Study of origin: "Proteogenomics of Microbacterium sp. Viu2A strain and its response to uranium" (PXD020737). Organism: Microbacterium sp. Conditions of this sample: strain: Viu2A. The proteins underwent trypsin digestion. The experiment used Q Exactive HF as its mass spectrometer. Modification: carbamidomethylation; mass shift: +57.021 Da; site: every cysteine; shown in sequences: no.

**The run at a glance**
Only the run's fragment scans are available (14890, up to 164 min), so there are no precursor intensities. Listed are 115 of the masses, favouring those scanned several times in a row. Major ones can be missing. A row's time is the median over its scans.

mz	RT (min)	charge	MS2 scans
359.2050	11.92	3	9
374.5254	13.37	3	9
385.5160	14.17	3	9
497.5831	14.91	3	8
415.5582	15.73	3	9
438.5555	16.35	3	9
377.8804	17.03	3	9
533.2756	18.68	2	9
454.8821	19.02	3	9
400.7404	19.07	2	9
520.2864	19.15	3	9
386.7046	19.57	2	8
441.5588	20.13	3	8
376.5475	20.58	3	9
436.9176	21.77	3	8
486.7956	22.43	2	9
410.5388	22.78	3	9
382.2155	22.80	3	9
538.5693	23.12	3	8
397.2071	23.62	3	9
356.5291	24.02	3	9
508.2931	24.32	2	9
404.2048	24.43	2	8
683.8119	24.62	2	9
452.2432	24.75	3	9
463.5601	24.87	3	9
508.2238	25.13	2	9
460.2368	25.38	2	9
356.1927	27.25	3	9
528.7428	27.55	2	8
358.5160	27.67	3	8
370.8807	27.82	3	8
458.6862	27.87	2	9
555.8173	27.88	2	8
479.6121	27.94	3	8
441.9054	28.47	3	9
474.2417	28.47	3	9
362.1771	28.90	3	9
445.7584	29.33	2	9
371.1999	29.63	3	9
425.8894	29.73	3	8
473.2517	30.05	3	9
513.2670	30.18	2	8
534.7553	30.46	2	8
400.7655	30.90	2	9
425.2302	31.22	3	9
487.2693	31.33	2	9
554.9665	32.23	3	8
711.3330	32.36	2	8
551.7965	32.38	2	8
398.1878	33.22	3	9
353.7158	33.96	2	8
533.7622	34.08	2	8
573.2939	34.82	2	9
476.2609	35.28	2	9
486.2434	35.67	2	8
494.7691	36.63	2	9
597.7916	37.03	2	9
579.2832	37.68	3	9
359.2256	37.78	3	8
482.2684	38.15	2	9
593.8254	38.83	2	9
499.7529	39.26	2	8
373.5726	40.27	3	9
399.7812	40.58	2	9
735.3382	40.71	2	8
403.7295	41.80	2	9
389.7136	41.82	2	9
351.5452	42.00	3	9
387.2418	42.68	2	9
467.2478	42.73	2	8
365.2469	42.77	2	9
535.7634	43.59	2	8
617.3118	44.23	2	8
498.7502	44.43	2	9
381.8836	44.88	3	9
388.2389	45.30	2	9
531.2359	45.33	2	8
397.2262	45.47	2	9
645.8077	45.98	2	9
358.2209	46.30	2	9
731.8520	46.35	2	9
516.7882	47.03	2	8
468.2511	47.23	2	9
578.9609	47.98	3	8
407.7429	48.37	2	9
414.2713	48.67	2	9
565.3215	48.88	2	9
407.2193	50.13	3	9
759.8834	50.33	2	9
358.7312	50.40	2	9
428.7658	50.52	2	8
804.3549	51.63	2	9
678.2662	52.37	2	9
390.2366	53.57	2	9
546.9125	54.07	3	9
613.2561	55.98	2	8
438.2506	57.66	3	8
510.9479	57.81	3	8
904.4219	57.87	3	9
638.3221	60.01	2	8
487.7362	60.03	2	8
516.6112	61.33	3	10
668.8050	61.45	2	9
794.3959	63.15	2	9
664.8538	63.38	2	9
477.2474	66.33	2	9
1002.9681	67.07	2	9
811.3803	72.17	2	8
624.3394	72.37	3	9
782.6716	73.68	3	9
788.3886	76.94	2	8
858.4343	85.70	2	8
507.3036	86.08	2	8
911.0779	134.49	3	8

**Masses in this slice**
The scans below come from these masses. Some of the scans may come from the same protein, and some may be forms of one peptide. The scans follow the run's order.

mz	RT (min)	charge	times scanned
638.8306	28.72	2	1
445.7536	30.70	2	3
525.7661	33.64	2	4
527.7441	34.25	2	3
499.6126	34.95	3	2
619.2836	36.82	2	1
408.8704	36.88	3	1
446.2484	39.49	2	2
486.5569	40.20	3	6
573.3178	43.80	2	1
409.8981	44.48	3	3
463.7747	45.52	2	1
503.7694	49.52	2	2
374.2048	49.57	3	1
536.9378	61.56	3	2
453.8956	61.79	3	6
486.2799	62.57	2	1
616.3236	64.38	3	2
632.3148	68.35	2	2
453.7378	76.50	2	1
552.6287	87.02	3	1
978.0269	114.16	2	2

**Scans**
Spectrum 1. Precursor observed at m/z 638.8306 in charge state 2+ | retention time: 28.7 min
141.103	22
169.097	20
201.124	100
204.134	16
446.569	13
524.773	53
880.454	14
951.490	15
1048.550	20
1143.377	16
Sequence: DIPAADKQAYGK, probability 0.90
Source protein: DNA topoisomerase 1 (topA_1, A0A4Y4B4J7, Microbacterium maritypicum)
What each peak is:
* 141.10 = PA-CO internal
* 169.10 = PA internal
* 201.12 = a2
* 204.13 = y2
* 524.77 = y10²⁺
* 880.45 = y8
* 951.49 = y9
* 1048.55 = y10

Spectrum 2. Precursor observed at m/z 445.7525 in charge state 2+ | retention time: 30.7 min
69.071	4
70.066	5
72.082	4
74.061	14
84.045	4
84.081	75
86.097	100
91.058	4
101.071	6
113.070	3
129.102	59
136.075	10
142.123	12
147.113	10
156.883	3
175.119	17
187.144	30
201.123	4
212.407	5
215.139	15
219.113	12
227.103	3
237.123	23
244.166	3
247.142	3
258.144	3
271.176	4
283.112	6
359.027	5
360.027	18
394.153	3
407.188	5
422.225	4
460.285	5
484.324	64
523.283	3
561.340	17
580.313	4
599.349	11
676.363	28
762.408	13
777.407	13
Sequence: ITDTATLR, probability 0.98
Source protein: DNA topoisomerase 1 (topA_1, A0A4Y4B4J7, Microbacterium maritypicum)
What each peak is:
* 74.06 = imm. T
* 86.10 = imm. L/I
* 175.12 = y1
* 187.14 = a2
* 215.14 = b2
* 271.18 = y2-NH3
* 460.29 = y4
* 561.34 = y5
* 676.36 = y6
* 777.41 = y7

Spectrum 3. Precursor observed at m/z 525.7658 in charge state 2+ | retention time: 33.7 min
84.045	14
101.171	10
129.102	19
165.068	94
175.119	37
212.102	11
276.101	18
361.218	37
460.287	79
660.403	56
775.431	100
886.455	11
Sequence: M(ox)QDTVVSVR, probability 0.99
Source protein: UPF0182 protein F6W70_05645 (F6W70_05645, A0AAD3ZZE3, Microbacterium maritypicum)
What each peak is:
* 84.05 = imm. Q-NH3
* 175.12 = y1
* 212.10 = b2-CH4SO
* 276.10 = b2
* 361.22 = y3
* 460.29 = y4
* 660.40 = y6
* 775.43 = y7
* 886.46 = y8-NH3

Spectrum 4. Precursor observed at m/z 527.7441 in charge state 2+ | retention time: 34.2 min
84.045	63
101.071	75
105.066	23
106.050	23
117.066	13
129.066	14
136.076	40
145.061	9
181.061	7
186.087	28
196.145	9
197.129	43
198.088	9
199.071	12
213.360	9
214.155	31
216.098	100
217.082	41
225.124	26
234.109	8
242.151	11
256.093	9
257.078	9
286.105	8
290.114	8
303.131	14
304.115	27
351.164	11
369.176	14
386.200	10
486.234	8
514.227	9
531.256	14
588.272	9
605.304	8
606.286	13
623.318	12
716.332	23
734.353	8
Sequence: QLGSYGQSQS, probability 0.99
Source protein: Fructose-bisphosphate aldolase (fbaA, A0AAD3X654, Microbacterium maritypicum)
What each peak is:
* 84.05 = imm. Q-NH3
* 101.07 = a1
* 106.05 = y1
* 117.07 = GS-CO internal
* 136.08 = imm. Y
* 145.06 = GS internal
* 186.09 = GQ internal
* 214.16 = a2
* 216.10 = y2-H2O
* 217.08 = y2-NH3
* 225.12 = b2-NH3
* 234.11 = y2
* 242.15 = b2
* 303.13 = y3-H2O
* 304.12 = y3-NH3
* 369.18 = b4-NH3
* 386.20 = b4
* 531.26 = b5-H2O
* 588.27 = b6-H2O
* 606.29 = b6
* 716.33 = b7-H2O
* 734.35 = b7

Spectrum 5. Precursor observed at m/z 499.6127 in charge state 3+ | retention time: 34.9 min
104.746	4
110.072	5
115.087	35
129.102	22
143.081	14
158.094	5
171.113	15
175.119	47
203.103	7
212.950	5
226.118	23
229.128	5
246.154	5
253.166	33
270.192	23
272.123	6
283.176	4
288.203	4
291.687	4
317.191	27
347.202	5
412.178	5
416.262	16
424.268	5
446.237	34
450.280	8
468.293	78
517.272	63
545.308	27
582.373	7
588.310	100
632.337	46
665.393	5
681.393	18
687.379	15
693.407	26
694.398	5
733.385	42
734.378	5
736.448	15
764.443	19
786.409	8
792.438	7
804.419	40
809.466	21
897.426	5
Sequence: LRPTPQATSEQLR, probability 0.99
Source protein: DNA-binding response regulator MtrA (mtrA, A0A4Y4B8L0, Microbacterium maritypicum)
What each peak is:
* 158.09 = y1-NH3
* 175.12 = y1
* 226.12 = PQ internal
* 253.17 = b2-NH3
* 270.19 = b2
* 283.18 = b5²⁺
* 288.20 = y2
* 347.20 = b6²⁺
* 416.26 = y3
* 450.28 = b4-H2O
* 468.29 = b4
* 545.31 = y4
* 632.34 = y5
* 693.41 = b6
* 733.39 = y6
* 736.45 = a7
* 764.44 = b7
* 786.41 = y7-H2O
* 804.42 = y7
Another precursor seems to contribute: KLRPGEQVAAEAAR (3+, m/z 499.28): y2 246.15, y3 317.19, y4 446.24, y5 517.27, y6 588.31, y7 687.38, b7 809.47

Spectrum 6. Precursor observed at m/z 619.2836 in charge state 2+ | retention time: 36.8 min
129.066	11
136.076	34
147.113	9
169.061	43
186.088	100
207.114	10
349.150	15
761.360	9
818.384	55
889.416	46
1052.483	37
Sequence: GQYAGGWQGGEK, probability 0.90
Source protein: Glucose-6-phosphate dehydrogenase (zwf, A0ACD4BAP3, Microbacterium maritypicum)
What each peak is:
* 129.07 = AG internal
* 136.08 = imm. Y
* 147.11 = y1
* 169.06 = b2-NH3
* 186.09 = b2
* 349.15 = b3
* 761.36 = y7
* 818.38 = y8
* 889.42 = y9
* 1052.48 = y10

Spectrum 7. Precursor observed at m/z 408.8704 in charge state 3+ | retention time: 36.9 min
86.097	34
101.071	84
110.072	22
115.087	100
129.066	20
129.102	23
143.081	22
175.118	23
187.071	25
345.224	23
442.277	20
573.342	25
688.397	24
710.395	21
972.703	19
Sequence: AADADAHLDGIR, probability 0.90
Source protein: tRNA (Adenosine(37)-N6)-threonylcarbamoyltransferase complex dimerization subunit type 1 TsaB (MLI01_23720, A0A4Y4BBL8, Microbacterium maritypicum)
What each peak is:
* 86.10 = imm. L/I
* 110.07 = imm. H
* 115.09 = a2
* 143.08 = b2
* 175.12 = y1
* 187.07 = AD internal
* 345.22 = y3
* 573.34 = y5
* 710.40 = y6

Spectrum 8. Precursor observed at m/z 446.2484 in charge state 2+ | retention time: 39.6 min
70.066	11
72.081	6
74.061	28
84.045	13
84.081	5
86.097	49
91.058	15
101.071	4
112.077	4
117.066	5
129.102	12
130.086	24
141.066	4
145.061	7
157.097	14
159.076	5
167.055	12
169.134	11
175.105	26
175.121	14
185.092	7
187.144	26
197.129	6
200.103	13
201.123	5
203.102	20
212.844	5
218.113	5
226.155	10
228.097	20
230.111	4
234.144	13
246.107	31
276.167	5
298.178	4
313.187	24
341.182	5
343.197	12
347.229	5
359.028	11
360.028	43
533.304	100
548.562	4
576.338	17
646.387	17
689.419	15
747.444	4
Sequence: SGTLSGLTR, probability 0.99
Source protein: Threonine--tRNA ligase (thrS, A0AAD3X8C7, Microbacterium maritypicum)
What each peak is:
* 74.06 = imm. T
* 86.10 = imm. L/I
* 117.07 = a2
* 145.06 = b2
* 175.12 = y1
* 218.11 = a3
* 228.10 = b3-H2O
* 246.11 = b3
* 276.17 = y2
* 341.18 = b4-H2O
* 533.30 = y5
* 646.39 = y6
* 747.44 = y7

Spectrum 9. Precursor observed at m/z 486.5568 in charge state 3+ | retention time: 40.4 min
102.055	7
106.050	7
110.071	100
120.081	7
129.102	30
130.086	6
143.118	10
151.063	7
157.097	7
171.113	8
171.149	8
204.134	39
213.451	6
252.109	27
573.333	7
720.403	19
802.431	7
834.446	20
Sequence: TM(ox)DVDRYEIDGK, probability 0.60
Source protein: UPF0182 protein F6W70_05645 (F6W70_05645, A0AAD3ZZE3, Microbacterium maritypicum), if the peptide is right
What each peak is:
* 102.06 = imm. E
* 129.10 = y1-H2O
* 130.09 = y1-NH3
* 204.13 = y2

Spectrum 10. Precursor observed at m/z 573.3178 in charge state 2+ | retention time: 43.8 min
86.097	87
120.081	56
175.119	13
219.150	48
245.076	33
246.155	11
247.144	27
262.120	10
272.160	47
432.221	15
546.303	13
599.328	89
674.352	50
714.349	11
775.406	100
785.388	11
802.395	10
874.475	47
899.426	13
Sequence: SAIVTGAGSGIGR, probability 0.90
Source protein: SDR family oxidoreductase (F6W70_10905, A0AAD3X0J4, Microbacterium maritypicum)
What each peak is:
* 86.10 = imm. L/I
* 175.12 = y1
* 272.16 = b3
* 546.30 = y6
* 599.33 = y7-H2O
* 674.35 = y8
* 775.41 = y9
* 874.48 = y10

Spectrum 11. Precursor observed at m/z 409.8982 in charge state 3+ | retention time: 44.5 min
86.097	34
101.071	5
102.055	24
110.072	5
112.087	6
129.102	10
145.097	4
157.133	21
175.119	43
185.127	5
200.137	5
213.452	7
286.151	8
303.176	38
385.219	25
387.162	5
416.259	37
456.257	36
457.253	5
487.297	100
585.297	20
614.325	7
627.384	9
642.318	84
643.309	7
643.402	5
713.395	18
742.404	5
Sequence: RIDAEGVALQR, probability 0.85; alternatively RLDAEGVALQR, probability 0.15
The I/L forms fit the peaks equally well.
Source protein: Pyruvate dehydrogenase E1 component alpha subunit (MLI01_08530, A0A4Y4B2K8, Microbacterium maritypicum)
What each peak is, taking the likeliest candidate:
* 86.10 = imm. L/I
* 101.07 = imm. Q
* 102.06 = imm. E
* 112.09 = imm. R-NH3
* 157.13 = AL-CO internal
* 175.12 = y1
* 185.13 = AL internal
* 286.15 = y2-NH3
* 303.18 = y2
* 385.22 = b3
* 416.26 = y3
* 456.26 = b4
* 487.30 = y4
* 585.30 = b5
* 614.33 = a6
* 642.32 = b6

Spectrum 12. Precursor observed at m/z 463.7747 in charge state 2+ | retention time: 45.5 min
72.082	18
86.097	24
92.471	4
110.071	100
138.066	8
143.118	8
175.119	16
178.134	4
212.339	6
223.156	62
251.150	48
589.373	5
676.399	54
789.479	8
Sequence: HLSTILSR, probability 0.99
Source protein: TetR/AcrR family transcriptional regulator (PWF71_01855, A0AAJ5VBY1, Microbacterium maritypicum)
What each peak is:
* 86.10 = imm. L/I
* 110.07 = imm. H
* 175.12 = y1
* 223.16 = a2
* 251.15 = b2
* 589.37 = y5
* 676.40 = y6
* 789.48 = y7

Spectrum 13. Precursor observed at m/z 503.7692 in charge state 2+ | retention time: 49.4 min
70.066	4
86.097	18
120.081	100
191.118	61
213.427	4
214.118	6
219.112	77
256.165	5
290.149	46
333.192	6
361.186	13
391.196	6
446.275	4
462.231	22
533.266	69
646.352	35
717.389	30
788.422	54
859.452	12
Sequence: FAAALAATRD, probability 0.99
Source protein: 2-dehydro-3-deoxy-phosphogluconate aldolase (kdgA, A0A4Y4B9K8, Microbacterium maritypicum)
What each peak is:
* 86.10 = imm. L/I
* 120.08 = imm. F
* 191.12 = a2
* 214.12 = AAA internal
* 219.11 = b2
* 256.17 = AAL internal
* 290.15 = b3
* 333.19 = a4
* 361.19 = b4
* 391.20 = y3
* 462.23 = y4
* 533.27 = y5
* 646.35 = y6
* 717.39 = b8
* 788.42 = y8
* 859.45 = y9

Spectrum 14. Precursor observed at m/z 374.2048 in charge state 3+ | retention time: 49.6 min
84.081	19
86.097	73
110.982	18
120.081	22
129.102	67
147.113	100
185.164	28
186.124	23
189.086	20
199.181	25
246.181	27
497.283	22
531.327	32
Sequence: KGMGRDVMVK, probability 0.90
Source protein: N-acetyltransferase domain-containing protein (MTE01_06110, A0A4Y3QHA0, Microbacterium testaceum)
What each peak is:
* 84.08 = imm. K-NH3
* 129.10 = y1-H2O
* 147.11 = y1
* 186.12 = b2
* 246.18 = y2

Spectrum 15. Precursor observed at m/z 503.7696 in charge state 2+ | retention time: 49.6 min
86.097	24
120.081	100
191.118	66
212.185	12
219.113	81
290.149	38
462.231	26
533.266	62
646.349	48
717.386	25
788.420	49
Same precursor as scan 13 and at about the same time. Recurring here: that scan's b2, b3, b8, y4, y5, y6 and y8.
Sequence: FAAALAATRD, probability 0.99
Source protein: 2-dehydro-3-deoxy-phosphogluconate aldolase (kdgA, A0A4Y4B9K8, Microbacterium maritypicum)
What each peak is:
* 86.10 = imm. L/I
* 120.08 = imm. F
* 191.12 = a2
* 219.11 = b2
* 290.15 = b3
* 462.23 = y4
* 533.27 = y5
* 646.35 = y6
* 717.39 = b8
* 788.42 = y8

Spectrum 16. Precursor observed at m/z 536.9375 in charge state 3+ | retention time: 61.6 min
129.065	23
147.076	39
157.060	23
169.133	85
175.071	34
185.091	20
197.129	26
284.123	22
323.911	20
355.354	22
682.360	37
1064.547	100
Sequence: SSSSPVPDAVAAHLDR, probability 0.60
Source protein: Polyprenyl synthetase family protein (F6W70_10395, A0AAD3X5K7, Microbacterium maritypicum), if the peptide is right
What each peak is:
* 147.08 = a2
* 157.06 = b2-H2O
* 169.13 = PV-CO internal
* 175.07 = b2
* 185.09 = SP internal
* 197.13 = PV internal
* 284.12 = PDA internal
* 682.36 = y6
* 1064.55 = y10

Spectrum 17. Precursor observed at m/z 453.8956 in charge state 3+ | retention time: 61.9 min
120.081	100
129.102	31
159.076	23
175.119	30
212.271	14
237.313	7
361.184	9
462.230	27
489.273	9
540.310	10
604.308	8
Sequence: KAGVTM(ox)FFTGER, probability 0.90
Source protein: Bifunctional phosphoribosylaminoimidazolecarboxamide formyltransferase/IMP cyclohydrolase (purH, A0ACD4B8Z2, Microbacterium maritypicum)
What each peak is:
* 120.08 = b3-H2O²⁺
* 159.08 = TG internal
* 175.12 = y1
* 361.18 = y3
* 462.23 = y4
* 540.31 = b6-CH4SO
* 604.31 = b6

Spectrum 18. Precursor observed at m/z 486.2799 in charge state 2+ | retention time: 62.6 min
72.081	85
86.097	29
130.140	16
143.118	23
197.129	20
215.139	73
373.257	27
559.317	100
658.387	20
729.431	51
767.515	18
Sequence: EIAVADVVR, probability 0.99
Source protein: Anhydro-N-acetylmuramic acid kinase (anmK, A0AAJ6AQ30, Microbacterium maritypicum)
What each peak is:
* 72.08 = imm. V
* 86.10 = imm. L/I
* 215.14 = a2
* 373.26 = y3
* 559.32 = y5
* 658.39 = y6
* 729.43 = y7

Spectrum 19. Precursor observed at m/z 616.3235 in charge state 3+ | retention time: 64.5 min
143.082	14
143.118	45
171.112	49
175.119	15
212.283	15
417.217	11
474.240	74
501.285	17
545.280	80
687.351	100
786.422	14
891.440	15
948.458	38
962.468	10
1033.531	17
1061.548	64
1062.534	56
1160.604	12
Sequence: VAVYTHGYGLVAAAGNQR, probability 0.99
Source protein: UPF0182 protein F6W70_05645 (F6W70_05645, A0AAD3ZZE3, Microbacterium maritypicum)
What each peak is:
* 143.08 = AA internal
* 143.12 = a2
* 171.11 = b2
* 175.12 = y1
* 417.22 = y3
* 474.24 = y4
* 545.28 = y5
* 687.35 = y7
* 786.42 = y8
* 891.44 = b8
* 948.46 = b9
* 1061.55 = b10
* 1160.60 = b11

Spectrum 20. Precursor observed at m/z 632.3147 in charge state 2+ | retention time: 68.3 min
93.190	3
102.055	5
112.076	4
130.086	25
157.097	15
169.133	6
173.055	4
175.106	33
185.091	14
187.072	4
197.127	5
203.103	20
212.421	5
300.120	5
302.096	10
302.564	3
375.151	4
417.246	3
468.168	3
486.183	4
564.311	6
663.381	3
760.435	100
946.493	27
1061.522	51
Sequence: TTDGEPVFLER, probability 0.99
Source protein: UPF0182 protein F6W70_05645 (F6W70_05645, A0AAD3ZZE3, Microbacterium maritypicum)
What each peak is:
* 102.06 = imm. E
* 169.13 = PV-CO internal
* 173.06 = DG internal
* 175.11 = a2
* 185.09 = b2-H2O
* 187.07 = GE internal
* 197.13 = PV internal
* 203.10 = b2
* 300.12 = b3-H2O
* 302.10 = DGE internal
* 375.15 = b4
* 417.25 = y3
* 486.18 = b5-H2O
* 564.31 = y4
* 663.38 = y5
* 760.44 = y6
* 946.49 = y8
* 1061.52 = y9

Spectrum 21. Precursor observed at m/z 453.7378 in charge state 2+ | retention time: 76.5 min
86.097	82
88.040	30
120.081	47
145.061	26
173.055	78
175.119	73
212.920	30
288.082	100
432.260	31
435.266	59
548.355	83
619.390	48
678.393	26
Sequence: DGDALFLR, probability 0.99
Source protein: Single-stranded DNA-binding protein (NMQ05_17920, A0ACD4B6E4, Microbacterium maritypicum)
What each peak is:
* 86.10 = imm. L/I
* 88.04 = a1
* 120.08 = imm. F
* 145.06 = a2
* 173.06 = b2
* 175.12 = y1
* 288.08 = b3
* 435.27 = y3
* 548.36 = y4
* 619.39 = y5

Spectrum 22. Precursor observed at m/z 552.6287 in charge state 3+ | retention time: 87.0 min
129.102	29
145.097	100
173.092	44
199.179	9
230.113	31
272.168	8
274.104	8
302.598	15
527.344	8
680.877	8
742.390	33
Sequence: TAGVDSALDALDRVPR, probability 0.90
Source protein: Aminoglycoside phosphotransferase domain-containing protein (MLI01_17330, A0A4Y4B521, Microbacterium maritypicum)
What each peak is:
* 145.10 = a2
* 173.09 = b2
* 230.11 = b3
* 272.17 = y2
* 274.10 = DSA internal
* 527.34 = y4
* 742.39 = y14²⁺

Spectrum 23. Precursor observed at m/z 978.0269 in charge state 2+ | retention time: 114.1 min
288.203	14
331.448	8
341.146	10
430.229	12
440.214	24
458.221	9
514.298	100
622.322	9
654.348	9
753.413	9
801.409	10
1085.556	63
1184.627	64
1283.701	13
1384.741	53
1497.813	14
Sequence: AGETVITVVGNLTADPELR, probability 0.90
Source protein: Single-stranded DNA-binding protein (NMQ05_17920, A0ACD4B6E4, Microbacterium maritypicum)
What each peak is:
* 288.20 = y2
* 341.15 = b4-H2O
* 430.23 = a5
* 440.21 = b5-H2O
* 458.22 = b5
* 514.30 = y4
* 654.35 = b7-H2O
* 753.41 = b8-H2O
* 801.41 = y7
* 1085.56 = y10
* 1184.63 = y11
* 1283.70 = y12
* 1384.74 = y13
* 1497.81 = y14

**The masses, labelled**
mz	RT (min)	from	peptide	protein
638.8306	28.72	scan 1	DIPAADKQAYGK	DNA topoisomerase 1 (A0A4Y4B4J7)
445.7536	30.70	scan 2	ITDTATLR	DNA topoisomerase 1 (A0A4Y4B4J7)
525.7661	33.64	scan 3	M(ox)QDTVVSVR	UPF0182 protein F6W70_05645 (A0AAD3ZZE3)
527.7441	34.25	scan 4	QLGSYGQSQS	fbaA
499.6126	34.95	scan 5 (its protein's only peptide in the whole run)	LRPTPQATSEQLR	mtrA (rests on one peptide)
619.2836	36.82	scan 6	GQYAGGWQGGEK	zwf
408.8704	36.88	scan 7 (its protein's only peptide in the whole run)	AADADAHLDGIR	tRNA (Adenosine(37)-N6)-threonylcarbamoyltransferase complex dimerization subunit type 1 TsaB (A0A4Y4BBL8) (rests on one peptide)
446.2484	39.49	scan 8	SGTLSGLTR	thrS
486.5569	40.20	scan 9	TM(ox)DVDRYEIDGK (uncertain)	UPF0182 protein F6W70_05645 (A0AAD3ZZE3), if the peptide is right
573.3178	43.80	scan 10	SAIVTGAGSGIGR	SDR family oxidoreductase (A0AAD3X0J4)
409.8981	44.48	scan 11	RIDAEGVALQR	Pyruvate dehydrogenase E1 component alpha subunit (A0A4Y4B2K8)
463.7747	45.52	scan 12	HLSTILSR	TetR/AcrR family transcriptional regulator (A0AAJ5VBY1)
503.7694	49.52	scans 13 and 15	FAAALAATRD	kdgA
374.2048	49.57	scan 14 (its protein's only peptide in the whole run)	KGMGRDVMVK	N-acetyltransferase domain-containing protein (A0A4Y3QHA0) (rests on one peptide)
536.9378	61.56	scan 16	SSSSPVPDAVAAHLDR (uncertain)	Polyprenyl synthetase family protein (A0AAD3X5K7), if the peptide is right
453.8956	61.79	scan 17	KAGVTM(ox)FFTGER	purH
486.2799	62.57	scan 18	EIAVADVVR	anmK
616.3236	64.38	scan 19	VAVYTHGYGLVAAAGNQR	UPF0182 protein F6W70_05645 (A0AAD3ZZE3)
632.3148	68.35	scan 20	TTDGEPVFLER	UPF0182 protein F6W70_05645 (A0AAD3ZZE3)
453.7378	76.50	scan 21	DGDALFLR	Single-stranded DNA-binding protein (A0ACD4B6E4)
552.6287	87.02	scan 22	TAGVDSALDALDRVPR	Aminoglycoside phosphotransferase domain-containing protein (A0A4Y4B521)
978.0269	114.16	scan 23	AGETVITVVGNLTADPELR	Single-stranded DNA-binding protein (A0ACD4B6E4)

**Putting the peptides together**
- Scans 1 and 2: 2 peptides of DNA topoisomerase 1 (topA_1, A0A4Y4B4J7, Microbacterium maritypicum). These scans cover residues 44-55 and 611-618 of its 953 residues.
- Scans 3, 19 and 20: 3 peptides of UPF0182 protein F6W70_05645 (F6W70_05645, A0AAD3ZZE3, Microbacterium maritypicum). These scans cover residues 402-410 and 427-455 of its 970 residues. Scan 9 may belong here too.
- Scans 21 and 23: 2 peptides of Single-stranded DNA-binding protein (NMQ05_17920, A0ACD4B6E4, Microbacterium maritypicum). These scans cover residues 2-20 and 49-56 of its 171 residues.